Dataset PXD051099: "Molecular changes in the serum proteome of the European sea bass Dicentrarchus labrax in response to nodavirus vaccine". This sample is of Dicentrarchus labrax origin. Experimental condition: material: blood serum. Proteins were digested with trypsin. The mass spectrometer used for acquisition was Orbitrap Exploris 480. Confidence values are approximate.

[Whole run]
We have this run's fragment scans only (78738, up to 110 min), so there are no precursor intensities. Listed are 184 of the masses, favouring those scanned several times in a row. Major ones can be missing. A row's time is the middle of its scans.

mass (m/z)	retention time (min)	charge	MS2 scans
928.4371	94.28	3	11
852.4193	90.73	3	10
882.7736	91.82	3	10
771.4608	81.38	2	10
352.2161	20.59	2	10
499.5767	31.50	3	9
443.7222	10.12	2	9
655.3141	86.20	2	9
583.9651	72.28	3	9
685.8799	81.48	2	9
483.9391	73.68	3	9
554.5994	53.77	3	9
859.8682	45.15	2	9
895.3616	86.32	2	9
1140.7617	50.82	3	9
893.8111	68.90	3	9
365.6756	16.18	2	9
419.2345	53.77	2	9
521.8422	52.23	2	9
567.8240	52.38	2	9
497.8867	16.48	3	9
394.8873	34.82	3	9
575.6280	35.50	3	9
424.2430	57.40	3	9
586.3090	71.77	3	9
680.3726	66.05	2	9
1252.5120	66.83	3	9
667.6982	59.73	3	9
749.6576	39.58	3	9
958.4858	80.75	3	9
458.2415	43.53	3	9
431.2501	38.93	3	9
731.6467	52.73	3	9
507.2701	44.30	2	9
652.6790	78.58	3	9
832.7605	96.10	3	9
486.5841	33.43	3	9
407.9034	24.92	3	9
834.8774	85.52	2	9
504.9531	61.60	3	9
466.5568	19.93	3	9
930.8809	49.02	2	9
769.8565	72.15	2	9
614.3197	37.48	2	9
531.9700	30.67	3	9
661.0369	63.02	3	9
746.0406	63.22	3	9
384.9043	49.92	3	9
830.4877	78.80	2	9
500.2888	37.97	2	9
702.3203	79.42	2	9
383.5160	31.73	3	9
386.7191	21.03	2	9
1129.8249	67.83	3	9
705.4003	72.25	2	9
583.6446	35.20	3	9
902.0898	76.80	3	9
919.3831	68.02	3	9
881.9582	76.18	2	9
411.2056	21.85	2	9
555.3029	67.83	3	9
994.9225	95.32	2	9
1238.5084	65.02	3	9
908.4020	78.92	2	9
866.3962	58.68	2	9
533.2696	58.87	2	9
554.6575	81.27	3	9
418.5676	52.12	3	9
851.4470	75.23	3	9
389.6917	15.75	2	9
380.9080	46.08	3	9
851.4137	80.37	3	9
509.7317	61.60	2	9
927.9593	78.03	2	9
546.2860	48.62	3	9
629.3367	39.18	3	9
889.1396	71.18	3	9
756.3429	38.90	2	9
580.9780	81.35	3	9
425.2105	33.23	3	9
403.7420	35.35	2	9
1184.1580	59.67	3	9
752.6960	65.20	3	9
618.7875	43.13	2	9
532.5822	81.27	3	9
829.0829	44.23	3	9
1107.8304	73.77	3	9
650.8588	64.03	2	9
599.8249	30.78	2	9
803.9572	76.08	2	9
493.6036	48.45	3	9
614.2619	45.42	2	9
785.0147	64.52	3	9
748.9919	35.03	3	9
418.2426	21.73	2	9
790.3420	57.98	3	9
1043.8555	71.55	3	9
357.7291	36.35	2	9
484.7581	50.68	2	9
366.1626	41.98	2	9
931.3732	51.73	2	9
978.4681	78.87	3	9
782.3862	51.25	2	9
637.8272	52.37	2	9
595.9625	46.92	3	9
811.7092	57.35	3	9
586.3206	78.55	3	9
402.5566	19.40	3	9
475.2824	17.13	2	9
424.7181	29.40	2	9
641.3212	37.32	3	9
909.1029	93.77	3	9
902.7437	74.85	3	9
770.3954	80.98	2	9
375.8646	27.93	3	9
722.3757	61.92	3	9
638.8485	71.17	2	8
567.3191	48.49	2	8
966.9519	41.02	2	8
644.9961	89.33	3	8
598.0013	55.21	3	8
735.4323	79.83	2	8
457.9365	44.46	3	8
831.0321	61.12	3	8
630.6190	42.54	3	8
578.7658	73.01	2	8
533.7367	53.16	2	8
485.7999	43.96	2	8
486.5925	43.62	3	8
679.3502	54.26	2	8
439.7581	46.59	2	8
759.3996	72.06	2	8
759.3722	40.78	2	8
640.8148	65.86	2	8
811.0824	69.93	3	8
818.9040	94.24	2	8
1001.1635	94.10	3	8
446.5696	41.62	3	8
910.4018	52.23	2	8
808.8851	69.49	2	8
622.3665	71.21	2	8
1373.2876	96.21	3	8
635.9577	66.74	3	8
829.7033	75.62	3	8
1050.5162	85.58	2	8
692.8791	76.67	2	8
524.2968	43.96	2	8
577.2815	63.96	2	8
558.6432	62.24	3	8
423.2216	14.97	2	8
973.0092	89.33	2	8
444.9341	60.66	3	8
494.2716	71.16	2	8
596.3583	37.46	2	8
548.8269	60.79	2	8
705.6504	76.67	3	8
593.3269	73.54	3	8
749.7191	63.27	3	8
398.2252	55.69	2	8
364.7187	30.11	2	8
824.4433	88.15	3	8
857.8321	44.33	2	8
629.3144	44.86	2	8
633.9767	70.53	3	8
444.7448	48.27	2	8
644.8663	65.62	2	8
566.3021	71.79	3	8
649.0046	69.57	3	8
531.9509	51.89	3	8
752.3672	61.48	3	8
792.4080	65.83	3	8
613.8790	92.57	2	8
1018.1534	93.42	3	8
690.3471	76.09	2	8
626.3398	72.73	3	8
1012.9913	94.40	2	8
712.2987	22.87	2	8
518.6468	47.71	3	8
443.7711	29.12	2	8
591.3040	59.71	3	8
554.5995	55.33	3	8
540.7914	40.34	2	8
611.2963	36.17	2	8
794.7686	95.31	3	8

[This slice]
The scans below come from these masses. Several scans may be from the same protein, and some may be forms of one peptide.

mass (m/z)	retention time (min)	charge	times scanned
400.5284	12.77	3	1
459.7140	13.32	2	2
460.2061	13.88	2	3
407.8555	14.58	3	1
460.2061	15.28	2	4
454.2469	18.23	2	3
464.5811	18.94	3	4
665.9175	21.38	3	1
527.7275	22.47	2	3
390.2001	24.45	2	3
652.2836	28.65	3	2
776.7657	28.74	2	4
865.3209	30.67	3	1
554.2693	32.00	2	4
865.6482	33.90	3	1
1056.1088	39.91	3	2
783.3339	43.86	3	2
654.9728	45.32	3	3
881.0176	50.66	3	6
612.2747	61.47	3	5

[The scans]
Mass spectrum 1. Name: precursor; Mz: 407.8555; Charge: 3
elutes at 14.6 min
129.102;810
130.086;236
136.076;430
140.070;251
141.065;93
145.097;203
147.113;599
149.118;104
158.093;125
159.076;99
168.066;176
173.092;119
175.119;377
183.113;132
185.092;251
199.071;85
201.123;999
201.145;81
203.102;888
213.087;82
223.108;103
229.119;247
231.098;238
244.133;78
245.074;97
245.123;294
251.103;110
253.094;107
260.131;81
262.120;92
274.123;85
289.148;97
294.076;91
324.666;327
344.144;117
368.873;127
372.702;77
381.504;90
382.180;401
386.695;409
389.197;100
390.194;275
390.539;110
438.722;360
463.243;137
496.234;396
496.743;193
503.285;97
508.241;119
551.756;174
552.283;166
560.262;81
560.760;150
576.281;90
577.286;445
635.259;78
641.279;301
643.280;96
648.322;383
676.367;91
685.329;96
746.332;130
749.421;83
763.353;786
Leading candidate: TEDLDANC[Carbamidomethyl]RK, near certain
From: Integrin beta (LOC127368572, A0A8P4G446)
Fragment annotation: 201.123 is internal-DL-CO, 203.102 is a2, 129.102 is y1-H2O, 763.353 is y6, 147.113 is y1, 577.286 is y4, 382.180 is y6++, 496.234 is y8++, 648.322 is y5, 438.722 is y7++, 324.666 is y5++, 229.119 is internal-DL, 231.098 is b2, 130.086 is y1-NH3, 551.756 is y9-H2O++, 560.760 is y9++, 463.243 is y3, 746.332 is y6-NH3, 344.144 is internal-DLD, 289.148 is y4++, 213.087 is b2-H2O, 560.262 is y4-NH3

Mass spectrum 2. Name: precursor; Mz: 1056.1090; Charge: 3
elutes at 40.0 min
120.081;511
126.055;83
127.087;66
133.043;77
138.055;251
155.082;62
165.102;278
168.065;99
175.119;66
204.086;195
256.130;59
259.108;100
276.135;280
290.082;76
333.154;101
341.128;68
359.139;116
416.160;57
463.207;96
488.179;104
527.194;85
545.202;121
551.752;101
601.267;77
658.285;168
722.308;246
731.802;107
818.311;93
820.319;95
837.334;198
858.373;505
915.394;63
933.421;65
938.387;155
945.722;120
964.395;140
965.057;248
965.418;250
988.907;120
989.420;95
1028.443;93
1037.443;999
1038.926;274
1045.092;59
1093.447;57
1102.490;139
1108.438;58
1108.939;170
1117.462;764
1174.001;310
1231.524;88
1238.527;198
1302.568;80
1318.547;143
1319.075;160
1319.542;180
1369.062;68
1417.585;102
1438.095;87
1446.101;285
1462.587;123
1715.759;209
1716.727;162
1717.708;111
Leading candidate: FQGPTC[Carbamidomethyl]EIC[Carbamidomethyl]PTC[Carbamidomethyl]PGVC[Carbamidomethyl]AEHKDC[Carbamidomethyl]VQC[Carbamidomethyl]R, near certain
From: Integrin beta (LOC127368572, A0A8P4G446)
Fragment annotation: 1037.443 is y17++, 1117.462 is y18++, 120.081 is immonium F, 858.373 is y14++, 1174.001 is y19++, 1446.101 is y24++, 276.135 is b2, 965.418 is y7, 722.308 is y5, 1715.759 is y14, 837.334 is y6, 1238.527 is y20++, 1108.939 is y18-NH3++, 938.387 is y15++, 1318.547 is y21++, 964.395 is y24+++, 1102.490 is y8, 1462.587 is y11, 988.907 is y16++, 359.139 is internal-PTC[Carbamidomethyl], 731.802 is y11++, 488.179 is internal-PTC[Carbamidomethyl]E, 1417.585 is y23++, 333.154 is b3, 551.752 is y8++, 259.108 is b2-NH3, 463.207 is y3, 820.319 is b7, 1028.443 is y17-H2O++, 1231.524 is y9, 1302.568 is y10, 601.267 is internal-PTC[Carbamidomethyl]EI, 133.043 is immonium C(cam), 290.082 is internal-C[Carbamidomethyl]E, 1369.062 is y22++, 341.128 is internal-PTC[Carbamidomethyl]-H2O, 175.119 is y1, 127.087 is internal-GP-CO, 933.421 is b8, 915.394 is b8-H2O, 155.082 is internal-GP, 256.130 is internal-GPT, 1108.438 is y18-H2O++, 1093.447 is b9, 416.160 is internal-GPTC[Carbamidomethyl]

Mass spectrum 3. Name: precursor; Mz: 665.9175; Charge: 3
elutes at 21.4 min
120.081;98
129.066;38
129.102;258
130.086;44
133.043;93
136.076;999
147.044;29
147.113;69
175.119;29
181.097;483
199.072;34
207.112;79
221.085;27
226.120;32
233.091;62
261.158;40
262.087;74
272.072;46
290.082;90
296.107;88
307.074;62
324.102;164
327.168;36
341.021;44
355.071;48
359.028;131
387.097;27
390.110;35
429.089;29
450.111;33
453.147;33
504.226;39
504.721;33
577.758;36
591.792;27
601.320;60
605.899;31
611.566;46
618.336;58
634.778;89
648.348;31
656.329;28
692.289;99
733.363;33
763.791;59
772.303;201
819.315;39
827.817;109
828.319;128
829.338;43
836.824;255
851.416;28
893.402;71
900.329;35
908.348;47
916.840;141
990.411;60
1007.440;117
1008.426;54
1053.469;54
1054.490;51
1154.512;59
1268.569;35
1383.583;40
Leading candidate: YC[Carbamidomethyl]EC[Carbamidomethyl]DNFNC[Carbamidomethyl]DRSNNK, near certain
From: Integrin beta (LOC127368572, A0A8P4G446)
Fragment annotation: 136.076 is immonium Y, 129.102 is y1-H2O, 836.824 is y13++, 772.303 is y12++, 324.102 is b2, 916.840 is y14++, 828.319 is y13-NH3++, 1007.440 is y8, 827.817 is y13-H2O++, 692.289 is y11++, 120.081 is immonium F, 133.043 is immonium C(cam), 290.082 is internal-C[Carbamidomethyl]E, 634.778 is y10++, 296.107 is a2, 262.087 is internal-C[Carbamidomethyl]E-CO, 893.402 is y7, 147.113 is y1, 601.320 is y5-NH3, 990.411 is y8-NH3, 763.791 is y12-NH3++, 1154.512 is y9, 618.336 is y5, 908.348 is y14-NH3++, 611.566 is y14+++, 272.072 is internal-C[Carbamidomethyl]E-H2O, 130.086 is y1-NH3, 261.158 is y2, 1383.583 is y11, 504.226 is y8++, 577.758 is y9++, 390.110 is internal-C[Carbamidomethyl]DN, 1268.569 is y10, 453.147 is b3, 450.111 is internal-C[Carbamidomethyl]EC[Carbamidomethyl], 733.363 is y6

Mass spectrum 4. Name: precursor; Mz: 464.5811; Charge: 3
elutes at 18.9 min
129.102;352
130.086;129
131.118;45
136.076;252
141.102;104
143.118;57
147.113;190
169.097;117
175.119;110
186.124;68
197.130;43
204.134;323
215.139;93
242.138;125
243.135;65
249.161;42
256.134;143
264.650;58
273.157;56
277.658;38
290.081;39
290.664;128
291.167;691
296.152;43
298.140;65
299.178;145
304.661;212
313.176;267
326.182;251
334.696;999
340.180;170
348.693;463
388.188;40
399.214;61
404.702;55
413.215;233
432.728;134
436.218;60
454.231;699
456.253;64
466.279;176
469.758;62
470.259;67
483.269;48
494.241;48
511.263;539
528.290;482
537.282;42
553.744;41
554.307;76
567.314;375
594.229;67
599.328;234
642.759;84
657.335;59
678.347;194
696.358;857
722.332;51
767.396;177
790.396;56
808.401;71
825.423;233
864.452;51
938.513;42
Leading candidate: KRENPAEIYSGK, near certain
From: Integrin beta (LOC127368572, A0A8P4G446)
Fragment annotation: 696.358 is y6, 454.231 is y4, 291.167 is y3, 511.263 is b4-NH3, 528.290 is b4, 348.693 is b6++, 567.314 is y5, 129.102 is y1-H2O, 204.134 is y2, 313.176 is b5++, 136.076 is immonium Y, 413.215 is b7++, 825.423 is b7, 304.661 is b5-NH3++, 678.347 is y6-H2O, 147.113 is y1, 767.396 is y7, 340.180 is b6-NH3++, 256.134 is b4-NH3++, 432.728 is y8++, 130.086 is y1-NH3, 169.097 is internal-PA, 141.102 is internal-PA-CO, 215.139 is internal-EI-CO, 808.401 is b7-NH3, 186.124 is y2-H2O, 470.259 is b8++ M+1, 243.135 is internal-EI, 298.140 is internal-PAE, 469.758 is b8++, 436.218 is y4-H2O, 264.650 is b4++, 273.157 is y3-H2O, 404.702 is b7-NH3++, 864.452 is y8, 938.513 is b8

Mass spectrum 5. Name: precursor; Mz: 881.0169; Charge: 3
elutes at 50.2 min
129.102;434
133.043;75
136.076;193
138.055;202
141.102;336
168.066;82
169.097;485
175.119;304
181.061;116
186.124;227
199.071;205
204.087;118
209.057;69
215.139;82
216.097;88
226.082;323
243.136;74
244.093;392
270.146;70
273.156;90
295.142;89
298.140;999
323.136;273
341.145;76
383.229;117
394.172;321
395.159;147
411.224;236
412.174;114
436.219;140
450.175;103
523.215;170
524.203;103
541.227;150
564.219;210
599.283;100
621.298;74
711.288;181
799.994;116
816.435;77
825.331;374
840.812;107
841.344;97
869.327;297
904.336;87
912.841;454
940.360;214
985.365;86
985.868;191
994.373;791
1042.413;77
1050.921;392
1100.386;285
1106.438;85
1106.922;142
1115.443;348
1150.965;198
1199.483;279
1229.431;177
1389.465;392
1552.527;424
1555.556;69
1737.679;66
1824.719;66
Leading candidate: ENPAEIYSGKYC[Carbamidomethyl]EC[Carbamidomethyl]DNFNC[Carbamidomethyl]DR, near certain
From: Integrin beta (LOC127368572, A0A8P4G446)
Fragment annotation: 298.140 is internal-PAE, 994.373 is y15++, 169.097 is internal-PA, 912.841 is y14++, 1552.527 is y11, 244.093 is b2, 1050.921 is y16++, 1389.465 is y10, 825.331 is y6, 1115.443 is y17++, 141.102 is internal-PA-CO, 226.082 is b2-H2O, 394.172 is b4-H2O, 175.119 is y1, 869.327 is y13++, 1100.386 is y8, 1199.483 is y19++, 323.136 is b3-H2O, 411.224 is internal-PAEI, 186.124 is internal-GK, 940.360 is y7, 564.219 is y4, 1150.965 is y18++, 136.076 is immonium Y, 985.868 is y15-NH3++, 711.288 is y5, 1229.431 is y9, 523.215 is b5-H2O, 541.227 is b5, 395.159 is b4-NH3, 1106.922 is y17-NH3++, 436.219 is internal-YSGK, 799.994 is y19+++, 840.812 is y12++, 450.175 is y3, 524.203 is b5-NH3, 273.156 is internal-SGK, 216.097 is a2, 904.336 is y14-NH3++, 985.365 is y15-H2O++, 1106.438 is y17-H2O++, 215.139 is internal-EI-CO, 341.145 is b3, 133.043 is immonium C(cam), 243.136 is internal-EI

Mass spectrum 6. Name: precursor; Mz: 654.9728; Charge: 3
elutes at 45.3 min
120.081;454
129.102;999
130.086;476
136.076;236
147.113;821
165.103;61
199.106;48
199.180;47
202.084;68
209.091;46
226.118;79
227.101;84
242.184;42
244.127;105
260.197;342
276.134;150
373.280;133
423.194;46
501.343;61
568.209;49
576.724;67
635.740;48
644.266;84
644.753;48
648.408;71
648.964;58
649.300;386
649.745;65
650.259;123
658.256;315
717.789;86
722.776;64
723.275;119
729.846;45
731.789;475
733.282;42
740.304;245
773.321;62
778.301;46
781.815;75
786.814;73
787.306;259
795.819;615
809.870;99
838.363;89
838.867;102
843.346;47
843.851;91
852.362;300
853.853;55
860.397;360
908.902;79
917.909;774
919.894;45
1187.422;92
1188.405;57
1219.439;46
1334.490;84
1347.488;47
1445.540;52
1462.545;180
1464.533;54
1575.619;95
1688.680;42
Leading candidate: KDTC[Carbamidomethyl]ERDC[Carbamidomethyl]SYFQLIK, near certain
From: Integrin beta (LOC127368572, A0A8P4G446)
Fragment annotation: 129.102 is y1-H2O, 147.113 is y1, 917.909 is y14++, 795.819 is b12++, 130.086 is y1-NH3, 731.789 is b11++, 120.081 is immonium F, 649.300 is parent-NH3+++, 860.397 is y13++, 260.197 is y2, 658.256 is b10++, 852.362 is b13++, 787.306 is b12-NH3++, 136.076 is immonium Y, 276.134 is internal-FQ, 373.280 is y3, 723.275 is b11-NH3++, 244.127 is b2, 809.870 is y12++, 843.851 is b13-NH3++, 227.101 is b2-NH3, 908.902 is b14++, 226.118 is b2-H2O, 786.814 is b12-H2O++, 648.408 is y5, 576.724 is b9++, 649.745 is b10-NH3++, 773.321 is b6-NH3, 501.343 is y4, 648.964 is parent-H2O+++, 1445.540 is b11-NH3, 568.209 is b9-NH3++, 242.184 is y2-H2O

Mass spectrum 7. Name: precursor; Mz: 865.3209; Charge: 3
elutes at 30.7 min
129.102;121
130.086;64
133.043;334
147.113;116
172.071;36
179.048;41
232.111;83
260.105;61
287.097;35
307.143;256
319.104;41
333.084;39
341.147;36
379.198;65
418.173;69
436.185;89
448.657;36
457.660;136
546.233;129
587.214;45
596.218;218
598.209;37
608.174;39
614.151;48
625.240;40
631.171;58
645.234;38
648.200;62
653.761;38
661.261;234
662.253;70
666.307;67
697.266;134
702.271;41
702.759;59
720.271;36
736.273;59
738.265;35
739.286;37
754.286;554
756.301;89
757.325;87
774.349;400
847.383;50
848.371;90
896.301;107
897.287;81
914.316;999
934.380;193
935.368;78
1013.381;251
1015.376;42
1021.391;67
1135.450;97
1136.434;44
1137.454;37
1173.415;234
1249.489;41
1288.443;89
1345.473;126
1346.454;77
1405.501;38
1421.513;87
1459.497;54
Leading candidate: KDNGMDIC[Carbamidomethyl]SNNGDC[Carbamidomethyl]VC[Carbamidomethyl]GTC[Carbamidomethyl]EC[Carbamidomethyl]K, near certain
From: Integrin beta (LOC127368572, A0A8P4G446)
Fragment annotation: 914.316 is y7, 754.286 is y6, 774.349 is b7, 133.043 is immonium C(cam), 307.143 is y2, 1013.381 is y8, 1173.415 is y9, 661.261 is b6, 596.218 is y4, 934.380 is b8, 457.660 is y7++, 697.266 is y5, 546.233 is b5, 1345.473 is y11, 129.102 is y1-H2O, 147.113 is y1, 896.301 is y7-H2O, 1135.450 is b10, 1288.443 is y10, 436.185 is y3, 757.325 is b7-NH3, 232.111 is internal-C[Carbamidomethyl]V-CO, 897.287 is y7-NH3, 418.173 is y3-H2O, 130.086 is y1-NH3, 260.105 is internal-C[Carbamidomethyl]V, 702.759 is b13-NH3++, 736.273 is y6-H2O, 1459.497 is y12, 587.214 is y9++, 702.271 is b13-H2O++, 1249.489 is b11, 625.240 is b11++, 333.084 is internal-GDC[Carbamidomethyl], 653.761 is b12++, 448.657 is y7-H2O++, 172.071 is internal-NG, 341.147 is b3-NH3, 287.097 is internal-DNG

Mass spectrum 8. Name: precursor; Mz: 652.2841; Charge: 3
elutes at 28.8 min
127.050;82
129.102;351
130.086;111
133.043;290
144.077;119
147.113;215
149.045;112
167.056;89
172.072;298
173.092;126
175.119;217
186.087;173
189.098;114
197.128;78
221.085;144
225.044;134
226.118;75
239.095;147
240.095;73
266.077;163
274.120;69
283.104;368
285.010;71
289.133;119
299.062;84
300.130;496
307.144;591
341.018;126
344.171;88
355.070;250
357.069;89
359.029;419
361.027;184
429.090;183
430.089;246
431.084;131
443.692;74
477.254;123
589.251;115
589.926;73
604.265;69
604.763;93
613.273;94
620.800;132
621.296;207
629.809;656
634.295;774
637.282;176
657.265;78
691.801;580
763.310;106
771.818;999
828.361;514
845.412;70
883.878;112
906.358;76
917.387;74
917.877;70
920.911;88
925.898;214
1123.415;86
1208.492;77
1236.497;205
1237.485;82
Leading candidate: NGQIC[Carbamidomethyl]N[Deamidated]GRGTC[Carbamidomethyl]VC[Carbamidomethyl]GIC[Carbamidomethyl]K, near certain
From: Integrin beta (LOC127368572, A0A8P4G446)
Fragment annotation: 771.818 is y13++, 634.295 is y11++, 307.144 is y2, 691.801 is y12++, 828.361 is y14++, 300.130 is b3, 283.104 is b3-NH3, 129.102 is y1-H2O, 172.072 is b2, 133.043 is immonium C(cam), 147.113 is y1, 637.282 is y5, 186.087 is internal-GQ, 477.254 is y4, 144.077 is a2, 289.133 is y2-H2O, 883.878 is y15-NH3++, 130.086 is y1-NH3, 763.310 is y13-NH3++, 920.911 is y16++, 274.120 is internal-IC[Carbamidomethyl]

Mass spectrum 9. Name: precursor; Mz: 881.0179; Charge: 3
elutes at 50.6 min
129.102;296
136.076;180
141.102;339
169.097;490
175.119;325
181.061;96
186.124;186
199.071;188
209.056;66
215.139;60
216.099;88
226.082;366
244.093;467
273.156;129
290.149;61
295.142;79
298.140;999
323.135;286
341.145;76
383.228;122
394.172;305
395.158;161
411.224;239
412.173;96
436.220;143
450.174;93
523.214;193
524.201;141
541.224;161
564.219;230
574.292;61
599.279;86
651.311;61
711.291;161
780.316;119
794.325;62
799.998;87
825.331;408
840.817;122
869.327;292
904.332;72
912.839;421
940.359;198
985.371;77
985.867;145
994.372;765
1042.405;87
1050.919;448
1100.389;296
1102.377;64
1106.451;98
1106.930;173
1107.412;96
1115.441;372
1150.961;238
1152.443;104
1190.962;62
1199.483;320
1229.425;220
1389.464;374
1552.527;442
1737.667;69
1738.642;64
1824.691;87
The same precursor as scan 5 and at about the same time. Recurring here: that scan's y12++, y13++, y14++, y15++, y16++, y17++, y18++ and y19++.
Leading candidate: ENPAEIYSGKYC[Carbamidomethyl]EC[Carbamidomethyl]DNFNC[Carbamidomethyl]DR, near certain
From: Integrin beta (LOC127368572, A0A8P4G446)
Fragment annotation: 298.140 is internal-PAE, 994.372 is y15++, 169.097 is internal-PA, 244.093 is b2, 1050.919 is y16++, 1552.527 is y11, 912.839 is y14++, 825.331 is y6, 1389.464 is y10, 1115.441 is y17++, 226.082 is b2-H2O, 141.102 is internal-PA-CO, 175.119 is y1, 1199.483 is y19++, 394.172 is b4-H2O, 1100.389 is y8, 869.327 is y13++, 323.135 is b3-H2O, 411.224 is internal-PAEI, 1150.961 is y18++, 564.219 is y4, 1229.425 is y9, 940.359 is y7, 523.214 is b5-H2O, 186.124 is internal-GK, 136.076 is immonium Y, 1106.930 is y17-NH3++, 541.224 is b5, 711.291 is y5, 395.158 is b4-NH3, 985.867 is y15-NH3++, 436.220 is internal-YSGK, 524.201 is b5-NH3, 273.156 is internal-SGK, 840.817 is y12++, 450.174 is y3, 216.099 is a2, 1042.405 is y16-NH3++, 1824.691 is y14, 985.371 is y15-H2O++, 341.145 is b3, 904.332 is y14-NH3++, 1737.667 is y13, 1190.962 is y19-NH3++, 290.149 is y2, 574.292 is internal-PAEIY

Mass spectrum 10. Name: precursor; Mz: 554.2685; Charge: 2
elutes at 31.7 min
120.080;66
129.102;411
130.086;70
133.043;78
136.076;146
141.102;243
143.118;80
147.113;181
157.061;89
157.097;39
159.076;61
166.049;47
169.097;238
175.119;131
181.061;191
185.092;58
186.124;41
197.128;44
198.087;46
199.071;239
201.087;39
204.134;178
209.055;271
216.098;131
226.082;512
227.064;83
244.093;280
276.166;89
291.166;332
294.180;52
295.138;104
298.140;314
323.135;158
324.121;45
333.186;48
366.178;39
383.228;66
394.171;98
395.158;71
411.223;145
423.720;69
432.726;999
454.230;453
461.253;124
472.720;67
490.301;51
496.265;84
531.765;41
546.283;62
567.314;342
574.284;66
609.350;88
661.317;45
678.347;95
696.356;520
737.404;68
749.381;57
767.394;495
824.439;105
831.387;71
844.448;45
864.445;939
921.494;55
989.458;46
Relative to scan 4, this peptide measures about 284.20 Da lighter. The peaks in common include scan 4's y2, y3, y4, y5, y6, y7, y8 and y8++. Shifted by that mass: that scan's b4 to 244.093 (b2 here).
Leading candidate: ENPAEIYSGK, near certain
From: Integrin beta (LOC127368572, A0A8P4G446)
Fragment annotation: 432.726 is y8++, 864.445 is y8, 696.356 is y6, 226.082 is b2-H2O, 767.394 is y7, 454.230 is y4, 129.102 is y1-H2O, 567.314 is y5, 291.166 is y3, 298.140 is internal-PAE, 244.093 is b2, 141.102 is internal-PA-CO, 169.097 is internal-PA, 147.113 is y1, 204.134 is y2, 323.135 is b3-H2O, 136.076 is immonium Y, 411.223 is internal-PAEI, 216.098 is a2, 394.171 is b4-H2O, 678.347 is y6-H2O, 227.064 is b2-NH3, 395.158 is b4-NH3, 130.086 is y1-NH3, 423.720 is y8-H2O++, 574.284 is internal-PAEIY, 749.381 is y7-H2O, 324.121 is b3-NH3, 661.317 is internal-PAEIYS, 186.124 is y2-H2O, 201.087 is internal-AE

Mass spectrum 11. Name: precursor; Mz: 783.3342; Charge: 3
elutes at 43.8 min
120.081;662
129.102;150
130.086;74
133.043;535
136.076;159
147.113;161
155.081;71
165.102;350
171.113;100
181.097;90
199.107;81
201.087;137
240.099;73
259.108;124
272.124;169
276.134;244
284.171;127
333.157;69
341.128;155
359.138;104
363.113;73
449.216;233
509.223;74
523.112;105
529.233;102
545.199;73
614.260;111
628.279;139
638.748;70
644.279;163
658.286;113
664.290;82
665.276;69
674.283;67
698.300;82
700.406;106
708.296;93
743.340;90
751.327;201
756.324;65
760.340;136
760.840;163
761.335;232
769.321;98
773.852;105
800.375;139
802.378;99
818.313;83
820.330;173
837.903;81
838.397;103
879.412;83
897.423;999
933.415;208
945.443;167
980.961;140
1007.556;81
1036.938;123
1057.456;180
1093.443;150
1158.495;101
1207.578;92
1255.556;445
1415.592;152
Relative to scan 2, the neutral mass is about 818.32 Da lighter. The peaks in common include scan 2's b2, b3, b7, b8 and b9. Shifted by that mass, divided by the ion's charge: scan 2's y8 to 284.171 (y2 here), y14 to 897.423 (y8 here), y14++ to 449.216 (y8++ here), y15++ to 529.233 (y9++ here), y17++ to 628.279 (y11++ here).
Leading candidate: FQGPTC[Carbamidomethyl]EIC[Carbamidomethyl]PTC[Carbamidomethyl]PGVC[Carbamidomethyl]AEHK, near certain
From: Integrin beta (LOC127368572, A0A8P4G446)
Fragment annotation: 897.423 is y8, 120.081 is immonium F, 133.043 is immonium C(cam), 1255.556 is y11, 276.134 is b2, 449.216 is y8++, 933.415 is b8, 1057.456 is y9, 820.330 is b7, 644.279 is y5, 147.113 is y1, 341.128 is internal-PTC[Carbamidomethyl]-H2O, 1415.592 is y12, 129.102 is y1-H2O, 1093.443 is b9, 628.279 is y11++, 800.375 is y7, 201.087 is internal-AE, 284.171 is y2, 259.108 is b2-NH3, 1036.938 is y18++, 614.260 is internal-PGVC[Carbamidomethyl]AE, 359.138 is internal-PTC[Carbamidomethyl], 529.233 is y9++, 1158.495 is y10, 171.113 is internal-PT-CO, 708.296 is y12++, 181.097 is internal-PT-H2O, 879.412 is y8-H2O, 199.107 is internal-PT, 130.086 is y1-NH3, 155.081 is internal-GP, 333.157 is b3, 756.324 is y13-NH3++

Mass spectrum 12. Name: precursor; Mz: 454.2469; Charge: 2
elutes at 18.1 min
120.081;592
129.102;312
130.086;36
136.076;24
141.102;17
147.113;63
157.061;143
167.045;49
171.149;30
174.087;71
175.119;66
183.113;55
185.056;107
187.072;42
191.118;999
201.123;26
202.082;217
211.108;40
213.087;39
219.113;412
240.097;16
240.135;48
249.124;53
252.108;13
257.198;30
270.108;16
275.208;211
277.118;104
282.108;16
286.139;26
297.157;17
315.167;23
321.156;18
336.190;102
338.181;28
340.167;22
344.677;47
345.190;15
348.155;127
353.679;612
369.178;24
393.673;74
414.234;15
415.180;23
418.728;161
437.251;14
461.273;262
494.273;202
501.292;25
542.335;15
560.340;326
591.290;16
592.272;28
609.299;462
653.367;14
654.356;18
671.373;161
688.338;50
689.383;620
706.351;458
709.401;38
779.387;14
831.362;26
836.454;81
Leading candidate: AFEVGEKK, near certain
From: Integrin beta (LOC127368572, A0A8P4G446)
Fragment annotation: 191.118 is a2, 689.383 is y6, 120.081 is immonium F, 219.113 is b2, 560.340 is y5, 129.102 is y1-H2O, 461.273 is y4, 275.208 is y2, 418.728 is y7++, 671.373 is y6-H2O, 348.155 is b3, 277.118 is internal-FE, 336.190 is y6-H2O++, 836.454 is y7, 147.113 is y1, 249.124 is internal-FE-CO, 187.072 is internal-GE, 130.086 is y1-NH3, 257.198 is y2-H2O, 286.139 is internal-EVG, 315.167 is internal-GEK, 415.180 is internal-EVGE, 297.157 is internal-GEK-H2O, 414.234 is internal-VGEK, 542.335 is y5-H2O

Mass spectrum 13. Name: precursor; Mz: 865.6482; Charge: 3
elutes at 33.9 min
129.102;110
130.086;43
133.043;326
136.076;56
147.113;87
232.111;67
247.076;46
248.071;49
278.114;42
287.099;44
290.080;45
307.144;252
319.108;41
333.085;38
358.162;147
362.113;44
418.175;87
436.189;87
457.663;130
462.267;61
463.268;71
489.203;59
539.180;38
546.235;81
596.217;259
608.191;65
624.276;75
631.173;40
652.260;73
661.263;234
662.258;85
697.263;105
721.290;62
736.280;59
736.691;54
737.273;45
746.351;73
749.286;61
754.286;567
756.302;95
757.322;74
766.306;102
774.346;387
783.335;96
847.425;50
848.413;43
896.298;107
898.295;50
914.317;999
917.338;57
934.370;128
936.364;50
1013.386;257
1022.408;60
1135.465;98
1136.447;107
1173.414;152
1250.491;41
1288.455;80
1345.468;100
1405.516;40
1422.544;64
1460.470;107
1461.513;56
Compared with scan 7, the neutral mass is about 0.98 Da heavier. The peaks in common include scan 7's y5, y6, y7, y7++, y8, y9, y10 and y11. Moved by the same mass: that scan's b11 to 1250.491.
Leading candidate: KDNGMDIC[Carbamidomethyl]SNN[Deamidated]GDC[Carbamidomethyl]VC[Carbamidomethyl]GTC[Carbamidomethyl]EC[Carbamidomethyl]K, likely; alternatively KDNGMDIC[Carbamidomethyl]SN[Deamidated]NGDC[Carbamidomethyl]VC[Carbamidomethyl]GTC[Carbamidomethyl]EC[Carbamidomethyl]K, long shot
The doubt is over which residue is modified.
From: Integrin beta (LOC127368572, A0A8P4G446)
Fragment annotation, taking the likeliest candidate: 914.317 is y7, 754.286 is y6, 774.346 is b7, 133.043 is immonium C(cam), 596.217 is y4, 1013.386 is y8, 307.144 is y2, 661.263 is b6, 1173.414 is y9, 457.663 is y7++, 934.370 is b8, 129.102 is y1-H2O, 896.298 is y7-H2O, 697.263 is y5, 1345.468 is y11, 1135.465 is b10, 147.113 is y1, 418.175 is y3-H2O, 436.189 is y3, 546.235 is b5, 1288.455 is y10, 757.322 is b7-NH3, 746.351 is a7, 1422.544 is b13, 736.280 is y6-H2O, 248.071 is internal-C[Carbamidomethyl]S, 247.076 is internal-MD, 290.080 is internal-C[Carbamidomethyl]E, 362.113 is internal-C[Carbamidomethyl]SN, 287.099 is internal-DNG, 130.086 is y1-NH3, 1250.491 is b11, 319.108 is internal-C[Carbamidomethyl]GT, 1405.516 is b13-NH3, 333.085 is internal-GDC[Carbamidomethyl]

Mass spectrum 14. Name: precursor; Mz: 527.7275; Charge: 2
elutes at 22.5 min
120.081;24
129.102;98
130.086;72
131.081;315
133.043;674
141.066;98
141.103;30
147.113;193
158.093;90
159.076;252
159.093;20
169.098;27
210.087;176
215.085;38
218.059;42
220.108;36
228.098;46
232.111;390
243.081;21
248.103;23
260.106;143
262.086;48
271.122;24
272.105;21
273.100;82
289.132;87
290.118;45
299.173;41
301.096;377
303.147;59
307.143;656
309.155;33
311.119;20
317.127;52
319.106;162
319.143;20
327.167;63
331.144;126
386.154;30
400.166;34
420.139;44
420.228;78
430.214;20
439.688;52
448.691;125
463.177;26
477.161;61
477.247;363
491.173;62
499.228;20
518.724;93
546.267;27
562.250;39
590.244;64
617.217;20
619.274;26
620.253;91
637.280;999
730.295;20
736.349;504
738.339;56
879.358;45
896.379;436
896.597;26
Relative to scan 8, this peptide measures about 900.39 Da lighter. Recurring here: that scan's y1, y2, y4 and y5.
Leading candidate: GTC[Carbamidomethyl]VC[Carbamidomethyl]GIC[Carbamidomethyl]K, near certain
From: Integrin beta (LOC127368572, A0A8P4G446)
Fragment annotation: 637.280 is y5, 133.043 is immonium C(cam), 307.143 is y2, 736.349 is y6, 896.379 is y7, 232.111 is internal-C[Carbamidomethyl]V-CO, 301.096 is b3-H2O, 477.247 is y4, 131.081 is a2, 159.076 is b2, 147.113 is y1, 319.106 is b3, 260.106 is internal-C[Carbamidomethyl]V, 331.144 is internal-C[Carbamidomethyl]GI, 448.691 is y7++, 129.102 is y1-H2O, 141.066 is b2-H2O, 518.724 is parent-H2O++, 620.253 is y5-NH3, 289.132 is y2-H2O, 420.228 is y3, 130.086 is y1-NH3, 491.173 is internal-C[Carbamidomethyl]GIC[Carbamidomethyl], 477.161 is internal-C[Carbamidomethyl]VC[Carbamidomethyl]G, 317.127 is internal-VC[Carbamidomethyl]G, 262.086 is internal-TC[Carbamidomethyl], 879.358 is y7-NH3, 290.118 is y2-NH3, 420.139 is internal-C[Carbamidomethyl]VC[Carbamidomethyl], 218.059 is internal-C[Carbamidomethyl]G, 400.166 is b4-H2O, 730.295 is b7-H2O, 617.217 is b6-H2O, 319.143 is y5++, 430.214 is internal-VC[Carbamidomethyl]GI

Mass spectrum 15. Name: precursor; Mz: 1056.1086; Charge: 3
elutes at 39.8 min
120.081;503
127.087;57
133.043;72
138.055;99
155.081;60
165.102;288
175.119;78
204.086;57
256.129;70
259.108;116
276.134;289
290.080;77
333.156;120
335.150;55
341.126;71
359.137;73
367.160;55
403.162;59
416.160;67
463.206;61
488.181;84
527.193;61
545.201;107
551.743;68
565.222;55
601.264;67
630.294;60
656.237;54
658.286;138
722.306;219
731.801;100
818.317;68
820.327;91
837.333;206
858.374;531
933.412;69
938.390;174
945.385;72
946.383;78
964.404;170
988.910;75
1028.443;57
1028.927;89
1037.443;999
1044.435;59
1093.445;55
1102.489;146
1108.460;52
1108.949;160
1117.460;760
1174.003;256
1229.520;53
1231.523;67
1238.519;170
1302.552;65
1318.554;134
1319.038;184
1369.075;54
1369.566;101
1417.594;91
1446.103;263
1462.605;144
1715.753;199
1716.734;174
Same precursor as scan 2 and at about the same time. The peaks in common include scan 2's y18++, y19++, y20++, y21++, y22++, y23++, y24++ and y24+++.
Leading candidate: FQGPTC[Carbamidomethyl]EIC[Carbamidomethyl]PTC[Carbamidomethyl]PGVC[Carbamidomethyl]AEHKDC[Carbamidomethyl]VQC[Carbamidomethyl]R, near certain
From: Integrin beta (LOC127368572, A0A8P4G446)
Fragment annotation: 1037.443 is y17++, 1117.460 is y18++, 858.374 is y14++, 120.081 is immonium F, 276.134 is b2, 1446.103 is y24++, 1174.003 is y19++, 722.306 is y5, 837.333 is y6, 1715.753 is y14, 938.390 is y15++, 1238.519 is y20++, 964.404 is y24+++, 1108.949 is y18-NH3++, 1102.489 is y8, 1462.605 is y11, 1318.554 is y21++, 333.156 is b3, 259.108 is b2-NH3, 1369.566 is y22++ M+1, 731.801 is y11++, 820.327 is b7, 1417.594 is y23++, 1028.927 is y17-NH3++, 488.181 is internal-PTC[Carbamidomethyl]E, 175.119 is y1, 290.080 is internal-C[Carbamidomethyl]E, 988.910 is y16++, 359.137 is internal-PTC[Carbamidomethyl], 133.043 is immonium C(cam), 945.385 is y23+++, 341.126 is internal-PTC[Carbamidomethyl]-H2O, 256.129 is internal-GPT, 933.412 is b8, 551.743 is y8++, 416.160 is internal-GPTC[Carbamidomethyl], 601.264 is internal-PTC[Carbamidomethyl]EI, 1231.523 is y9, 1302.552 is y10, 463.206 is y3, 155.081 is internal-GP, 403.162 is internal-C[Carbamidomethyl]EI, 1028.443 is y17-H2O++, 127.087 is internal-GP-CO, 335.150 is y2, 1093.445 is b9, 1369.075 is y22++, 1229.520 is y20-H2O++, 1108.460 is y18-H2O++

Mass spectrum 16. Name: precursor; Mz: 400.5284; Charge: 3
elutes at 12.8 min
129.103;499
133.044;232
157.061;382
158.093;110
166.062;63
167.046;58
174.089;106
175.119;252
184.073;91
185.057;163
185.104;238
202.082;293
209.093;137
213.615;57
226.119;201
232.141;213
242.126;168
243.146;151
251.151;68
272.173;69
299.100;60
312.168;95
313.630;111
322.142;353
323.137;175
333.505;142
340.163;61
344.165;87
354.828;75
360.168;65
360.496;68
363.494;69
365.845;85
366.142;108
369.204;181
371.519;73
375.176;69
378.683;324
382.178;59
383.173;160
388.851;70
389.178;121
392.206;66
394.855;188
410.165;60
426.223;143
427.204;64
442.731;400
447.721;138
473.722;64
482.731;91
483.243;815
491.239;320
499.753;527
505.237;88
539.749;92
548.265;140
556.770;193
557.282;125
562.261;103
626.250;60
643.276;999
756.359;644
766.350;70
Leading candidate: SNNKLC[Carbamidomethyl]GGHGR, near certain
From: Integrin beta (LOC127368572, A0A8P4G446)
Fragment annotation: 643.276 is y6, 483.243 is y5, 756.359 is y7, 499.753 is y9++, 442.731 is y8++, 322.142 is y6++, 378.683 is y7++, 491.239 is y9-NH3++, 202.082 is b2, 175.119 is y1, 185.104 is y3++, 133.044 is immonium C(cam), 232.141 is y2, 556.770 is y10++, 394.855 is parent-NH3+++, 369.204 is y3, 242.126 is y5++, 185.057 is b2-NH3, 243.146 is internal-NK, 426.223 is y4, 333.505 is y9+++, 548.265 is y10-NH3++, 313.630 is y6-NH3++, 158.093 is y1-NH3, 174.089 is a2, 184.073 is b2-H2O, 371.519 is y10+++, 299.100 is b3-NH3, 626.250 is y6-NH3, 213.615 is y4++

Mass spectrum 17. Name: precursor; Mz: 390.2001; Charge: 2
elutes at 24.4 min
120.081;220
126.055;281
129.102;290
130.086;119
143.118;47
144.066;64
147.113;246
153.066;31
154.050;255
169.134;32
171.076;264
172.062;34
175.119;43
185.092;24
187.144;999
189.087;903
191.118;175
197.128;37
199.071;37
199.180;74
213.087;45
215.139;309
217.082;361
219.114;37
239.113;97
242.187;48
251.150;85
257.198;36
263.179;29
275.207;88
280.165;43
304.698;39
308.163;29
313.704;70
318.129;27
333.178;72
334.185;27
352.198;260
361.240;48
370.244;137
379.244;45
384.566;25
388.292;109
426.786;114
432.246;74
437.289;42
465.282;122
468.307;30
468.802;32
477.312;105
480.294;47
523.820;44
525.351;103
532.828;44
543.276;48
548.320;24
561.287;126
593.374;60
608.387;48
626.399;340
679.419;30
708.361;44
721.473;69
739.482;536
Against scan 12, this peptide measures about 128.09 Da lighter. The peaks in common include that scan's b2 and y1. Moved by the same mass: that scan's y4 to 333.178 (y3 here), y5 to 432.246 (y4 here), y6 to 561.287 (y5 here), y7 to 708.361 (y6 here).
Leading candidate: AFEVGEK, very likely
From: Integrin beta (LOC127368572, A0A8P4G446)
Fragment annotation: 129.102 is y1-H2O, 147.113 is y1, 120.081 is immonium F, 191.118 is a2, 561.287 is y5, 130.086 is y1-NH3, 432.246 is y4, 333.178 is y3, 543.276 is y5-H2O, 708.361 is y6, 219.114 is b2
Apparently also in the isolation window: SETLLTHLKK/3 at m/z 390.57, with 217.082 is b2, 275.207 is y2, 318.129 is b3, 388.292 is y3, 525.351 is y4, 626.399 is y5, 739.482 is y6

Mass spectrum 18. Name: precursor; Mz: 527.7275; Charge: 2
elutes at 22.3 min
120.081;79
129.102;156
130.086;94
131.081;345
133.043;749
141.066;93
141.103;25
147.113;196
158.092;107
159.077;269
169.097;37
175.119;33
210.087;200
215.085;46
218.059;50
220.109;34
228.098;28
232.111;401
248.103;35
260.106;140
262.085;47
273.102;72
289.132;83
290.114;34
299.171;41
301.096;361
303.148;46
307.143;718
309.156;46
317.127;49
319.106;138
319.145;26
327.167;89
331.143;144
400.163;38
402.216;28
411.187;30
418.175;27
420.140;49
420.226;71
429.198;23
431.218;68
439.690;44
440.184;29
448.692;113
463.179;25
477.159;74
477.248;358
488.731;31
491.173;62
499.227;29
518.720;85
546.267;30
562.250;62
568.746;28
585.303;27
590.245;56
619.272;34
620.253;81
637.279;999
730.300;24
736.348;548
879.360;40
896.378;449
The same precursor as scan 14 and at about the same time. The peaks in common include scan 14's y2, y3, y4, y5, y5++, y6, y7 and y7++.
Leading candidate: GTC[Carbamidomethyl]VC[Carbamidomethyl]GIC[Carbamidomethyl]K, near certain
From: Integrin beta (LOC127368572, A0A8P4G446)
Fragment annotation: 637.279 is y5, 133.043 is immonium C(cam), 307.143 is y2, 736.348 is y6, 896.378 is y7, 232.111 is internal-C[Carbamidomethyl]V-CO, 301.096 is b3-H2O, 477.248 is y4, 131.081 is a2, 159.077 is b2, 147.113 is y1, 129.102 is y1-H2O, 331.143 is internal-C[Carbamidomethyl]GI, 260.106 is internal-C[Carbamidomethyl]V, 319.106 is b3, 448.692 is y7++, 130.086 is y1-NH3, 141.066 is b2-H2O, 518.720 is parent-H2O++, 289.132 is y2-H2O, 620.253 is y5-NH3, 477.159 is internal-C[Carbamidomethyl]VC[Carbamidomethyl]G, 420.226 is y3, 491.173 is internal-C[Carbamidomethyl]GIC[Carbamidomethyl], 218.059 is internal-C[Carbamidomethyl]G, 317.127 is internal-VC[Carbamidomethyl]G, 262.085 is internal-TC[Carbamidomethyl], 879.360 is y7-NH3, 400.163 is b4-H2O, 290.114 is y2-NH3, 440.184 is y7-NH3++, 402.216 is y3-H2O, 418.175 is b4, 319.145 is y5++, 730.300 is b7-H2O

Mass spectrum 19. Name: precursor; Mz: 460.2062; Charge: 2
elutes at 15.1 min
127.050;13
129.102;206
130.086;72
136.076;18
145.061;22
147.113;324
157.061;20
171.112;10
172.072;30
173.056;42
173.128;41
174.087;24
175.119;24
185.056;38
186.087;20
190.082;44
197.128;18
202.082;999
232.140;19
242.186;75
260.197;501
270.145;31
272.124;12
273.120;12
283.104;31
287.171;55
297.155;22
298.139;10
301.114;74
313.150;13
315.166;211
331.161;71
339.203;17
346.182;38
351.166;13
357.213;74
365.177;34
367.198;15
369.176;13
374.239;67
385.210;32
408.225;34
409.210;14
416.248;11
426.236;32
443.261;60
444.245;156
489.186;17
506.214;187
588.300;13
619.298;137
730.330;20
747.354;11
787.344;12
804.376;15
Leading candidate: N[Deamidated]GQIC[Carbamidomethyl]NGR, near certain
From: Integrin beta (LOC127368572, A0A8P4G446)
Fragment annotation: 506.214 is y4, 619.298 is y5, 301.114 is b3, 173.056 is b2, 346.182 is y3, 283.104 is b3-H2O, 175.119 is y1, 145.061 is a2, 730.330 is y6-NH3, 232.140 is y2, 489.186 is y4-NH3, 804.376 is y7, 787.344 is y7-NH3, 273.120 is a3, 747.354 is y6

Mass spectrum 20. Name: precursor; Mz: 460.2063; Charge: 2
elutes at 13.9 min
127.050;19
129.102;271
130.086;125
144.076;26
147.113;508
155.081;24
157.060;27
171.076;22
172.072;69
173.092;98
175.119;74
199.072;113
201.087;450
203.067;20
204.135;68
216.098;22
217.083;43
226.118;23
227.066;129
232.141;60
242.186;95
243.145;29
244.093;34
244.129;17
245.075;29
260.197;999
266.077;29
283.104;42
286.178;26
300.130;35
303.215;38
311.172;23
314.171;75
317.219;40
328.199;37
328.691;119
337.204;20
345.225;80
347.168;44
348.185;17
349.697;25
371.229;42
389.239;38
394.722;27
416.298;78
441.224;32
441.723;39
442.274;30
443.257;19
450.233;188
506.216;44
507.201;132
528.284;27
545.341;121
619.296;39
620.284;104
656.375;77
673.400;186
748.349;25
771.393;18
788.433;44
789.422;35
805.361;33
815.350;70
Leading candidate: NGQIC[Carbamidomethyl]N[Deamidated]GR, very likely
From: Integrin beta (LOC127368572, A0A8P4G446)
Fragment annotation: 507.201 is y4, 620.284 is y5, 175.119 is y1, 172.072 is b2, 232.141 is y2, 347.168 is y3, 283.104 is b3-NH3, 300.130 is b3, 805.361 is y7, 144.076 is a2, 748.349 is y6

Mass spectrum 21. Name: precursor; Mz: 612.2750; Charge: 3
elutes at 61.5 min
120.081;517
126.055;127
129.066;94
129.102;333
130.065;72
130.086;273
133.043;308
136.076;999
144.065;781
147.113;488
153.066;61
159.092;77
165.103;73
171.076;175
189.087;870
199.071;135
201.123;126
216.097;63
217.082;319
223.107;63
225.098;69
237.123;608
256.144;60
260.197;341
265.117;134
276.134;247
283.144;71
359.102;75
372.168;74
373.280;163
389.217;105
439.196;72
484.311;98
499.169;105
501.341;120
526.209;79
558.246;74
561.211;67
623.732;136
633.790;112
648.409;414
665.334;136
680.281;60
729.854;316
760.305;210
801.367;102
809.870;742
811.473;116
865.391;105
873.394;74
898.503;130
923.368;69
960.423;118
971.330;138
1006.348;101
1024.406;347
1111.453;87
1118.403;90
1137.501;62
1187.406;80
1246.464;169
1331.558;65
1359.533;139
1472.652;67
Relative to scan 6, this peptide measures about 128.09 Da lighter. The peaks in common include scan 6's y1, y2, y3, y4, y5 and y12++.
Leading candidate: DTC[Carbamidomethyl]ERDC[Carbamidomethyl]SYFQLIK, near certain
From: Integrin beta (LOC127368572, A0A8P4G446)
Fragment annotation: 136.076 is immonium Y, 189.087 is a2, 809.870 is y12++, 120.081 is immonium F, 147.113 is y1, 648.409 is y5, 260.197 is y2, 129.102 is y1-H2O, 217.082 is b2, 729.854 is y11++, 133.043 is immonium C(cam), 130.086 is y1-NH3, 276.134 is internal-FQ, 373.280 is y3, 665.334 is y10++, 199.071 is b2-H2O, 898.503 is y7, 501.341 is y4, 811.473 is y6, 389.217 is internal-FQL, 484.311 is y4-NH3, 1187.406 is b9, 359.102 is b3-H2O, 439.196 is internal-YFQ, 561.211 is internal-C[Carbamidomethyl]ERD

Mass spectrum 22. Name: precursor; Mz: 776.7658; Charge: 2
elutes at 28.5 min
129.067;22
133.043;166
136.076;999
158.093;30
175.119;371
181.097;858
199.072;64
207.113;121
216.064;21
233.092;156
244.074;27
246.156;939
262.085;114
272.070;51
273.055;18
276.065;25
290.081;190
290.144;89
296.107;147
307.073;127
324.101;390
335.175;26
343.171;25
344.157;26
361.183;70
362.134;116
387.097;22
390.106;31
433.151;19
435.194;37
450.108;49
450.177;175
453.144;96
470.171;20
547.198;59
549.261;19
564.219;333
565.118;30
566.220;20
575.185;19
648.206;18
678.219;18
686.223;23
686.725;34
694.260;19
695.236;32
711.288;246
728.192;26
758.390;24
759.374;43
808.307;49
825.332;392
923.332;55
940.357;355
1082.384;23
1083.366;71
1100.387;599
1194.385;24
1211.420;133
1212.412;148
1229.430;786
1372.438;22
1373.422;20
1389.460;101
Compared with scan 3, the neutral mass is about 443.21 Da lighter. The peaks in common include that scan's b2 and b3. Moved by the same mass: that scan's y5 to 175.119 (y1 here), y6 to 290.144 (y2 here), y7 to 450.177 (y3 here), y8 to 564.219 (y4 here), y9 to 711.288 (y5 here).
Leading candidate: YC[Carbamidomethyl]EC[Carbamidomethyl]DNFNC[Carbamidomethyl]DR, near certain
From: Integrin beta (LOC127368572, A0A8P4G446)
Fragment annotation: 136.076 is immonium Y, 1229.430 is y9, 1100.387 is y8, 825.332 is y6, 324.101 is b2, 175.119 is y1, 940.357 is y7, 564.219 is y4, 711.288 is y5, 290.081 is internal-C[Carbamidomethyl]E, 450.177 is y3, 133.043 is immonium C(cam), 1212.412 is y9-NH3, 296.107 is a2, 1211.420 is y9-H2O, 262.085 is internal-C[Carbamidomethyl]E-CO, 1389.460 is y10, 453.144 is b3, 290.144 is y2, 1083.366 is y8-NH3, 547.198 is y4-NH3, 923.332 is y7-NH3, 272.070 is internal-C[Carbamidomethyl]E-H2O, 450.108 is internal-C[Carbamidomethyl]EC[Carbamidomethyl], 808.307 is y6-NH3, 686.725 is y10-NH3++, 695.236 is y10++, 390.106 is internal-C[Carbamidomethyl]DN, 158.093 is y1-NH3, 276.065 is internal-C[Carbamidomethyl]D, 1082.384 is y8-H2O, 686.223 is y10-H2O++, 1372.438 is y10-NH3, 433.151 is y3-NH3, 694.260 is y5-NH3

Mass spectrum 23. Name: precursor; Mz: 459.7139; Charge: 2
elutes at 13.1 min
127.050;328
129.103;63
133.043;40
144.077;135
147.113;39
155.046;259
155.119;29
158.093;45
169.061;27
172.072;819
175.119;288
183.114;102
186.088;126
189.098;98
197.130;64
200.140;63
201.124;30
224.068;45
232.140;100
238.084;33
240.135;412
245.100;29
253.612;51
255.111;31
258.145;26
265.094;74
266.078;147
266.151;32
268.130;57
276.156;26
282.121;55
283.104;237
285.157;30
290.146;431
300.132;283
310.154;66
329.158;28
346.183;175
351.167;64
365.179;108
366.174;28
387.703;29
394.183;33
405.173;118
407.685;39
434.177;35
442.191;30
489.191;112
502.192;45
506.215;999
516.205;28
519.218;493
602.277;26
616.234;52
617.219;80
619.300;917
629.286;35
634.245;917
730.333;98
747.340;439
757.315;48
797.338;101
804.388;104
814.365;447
Relative to scan 19, this peptide measures about 0.98 Da lighter. Shared peaks include that scan's y1, y2, y3, y4, y5 and y7. Moved by the same mass: scan 19's b2 to 172.072, b3 to 300.132.
Leading candidate: NGQIC[Carbamidomethyl]NGR, near certain
From: Integrin beta (LOC127368572, A0A8P4G446)
Fragment annotation: 506.215 is y4, 619.300 is y5, 172.072 is b2, 175.119 is y1, 300.132 is b3, 155.046 is b2-NH3, 283.104 is b3-NH3, 346.183 is y3, 144.077 is a2, 186.088 is internal-GQ, 489.191 is y4-NH3, 804.388 is y7, 232.140 is y2, 730.333 is y6-NH3, 310.154 is y5++, 282.121 is b3-H2O, 253.612 is y4++, 158.093 is y1-NH3, 133.043 is immonium C(cam), 394.183 is y7-NH3++, 245.100 is y4-NH3++, 329.158 is y3-NH3, 602.277 is y5-NH3
Apparently also in the isolation window: GNIDNDDR/2 at m/z 459.70, with 285.157 is b3, 290.146 is y2, 405.173 is y3, 519.218 is y4, 634.245 is y5

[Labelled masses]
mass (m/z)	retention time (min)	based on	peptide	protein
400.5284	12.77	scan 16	SNNKLC[Carbamidomethyl]GGHGR	Integrin beta (A0A8P4G446)
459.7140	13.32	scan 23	NGQIC[Carbamidomethyl]NGR	Integrin beta (A0A8P4G446)
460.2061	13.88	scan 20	NGQIC[Carbamidomethyl]N[Deamidated]GR	Integrin beta (A0A8P4G446)
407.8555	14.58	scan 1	TEDLDANC[Carbamidomethyl]RK	Integrin beta (A0A8P4G446)
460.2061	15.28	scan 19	N[Deamidated]GQIC[Carbamidomethyl]NGR	Integrin beta (A0A8P4G446)
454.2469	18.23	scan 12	AFEVGEKK	Integrin beta (A0A8P4G446)
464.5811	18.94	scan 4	KRENPAEIYSGK	Integrin beta (A0A8P4G446)
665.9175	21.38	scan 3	YC[Carbamidomethyl]EC[Carbamidomethyl]DNFNC[Carbamidomethyl]DRSNNK	Integrin beta (A0A8P4G446)
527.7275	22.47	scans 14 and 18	GTC[Carbamidomethyl]VC[Carbamidomethyl]GIC[Carbamidomethyl]K	Integrin beta (A0A8P4G446)
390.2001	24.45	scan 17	AFEVGEK	Integrin beta (A0A8P4G446)
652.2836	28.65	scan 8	NGQIC[Carbamidomethyl]N[Deamidated]GRGTC[Carbamidomethyl]VC[Carbamidomethyl]GIC[Carbamidomethyl]K	Integrin beta (A0A8P4G446)
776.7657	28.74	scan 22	YC[Carbamidomethyl]EC[Carbamidomethyl]DNFNC[Carbamidomethyl]DR	Integrin beta (A0A8P4G446)
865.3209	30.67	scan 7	KDNGMDIC[Carbamidomethyl]SNNGDC[Carbamidomethyl]VC[Carbamidomethyl]GTC[Carbamidomethyl]EC[Carbamidomethyl]K	Integrin beta (A0A8P4G446)
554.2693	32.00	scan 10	ENPAEIYSGK	Integrin beta (A0A8P4G446)
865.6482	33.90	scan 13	KDNGMDIC[Carbamidomethyl]SNN[Deamidated]GDC[Carbamidomethyl]VC[Carbamidomethyl]GTC[Carbamidomethyl]EC[Carbamidomethyl]K (site uncertain)	Integrin beta (A0A8P4G446)
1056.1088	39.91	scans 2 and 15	FQGPTC[Carbamidomethyl]EIC[Carbamidomethyl]PTC[Carbamidomethyl]PGVC[Carbamidomethyl]AEHKDC[Carbamidomethyl]VQC[Carbamidomethyl]R	Integrin beta (A0A8P4G446)
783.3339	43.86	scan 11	FQGPTC[Carbamidomethyl]EIC[Carbamidomethyl]PTC[Carbamidomethyl]PGVC[Carbamidomethyl]AEHK	Integrin beta (A0A8P4G446)
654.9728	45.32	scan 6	KDTC[Carbamidomethyl]ERDC[Carbamidomethyl]SYFQLIK	Integrin beta (A0A8P4G446)
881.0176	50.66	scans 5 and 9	ENPAEIYSGKYC[Carbamidomethyl]EC[Carbamidomethyl]DNFNC[Carbamidomethyl]DR	Integrin beta (A0A8P4G446)
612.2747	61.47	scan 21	DTC[Carbamidomethyl]ERDC[Carbamidomethyl]SYFQLIK	Integrin beta (A0A8P4G446)

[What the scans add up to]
- Scans 1, 2, 3, 4, 5, 6, 7, 8, 9, 10, 11, 12, 13, 14, 15, 16, 17, 18, 19, 20, 21, 22 and 23: 17 peptides of Integrin beta (LOC127368572, A0A8P4G446). These scans cover residues 535-599, 629-645 and 651-698 of its 755 residues.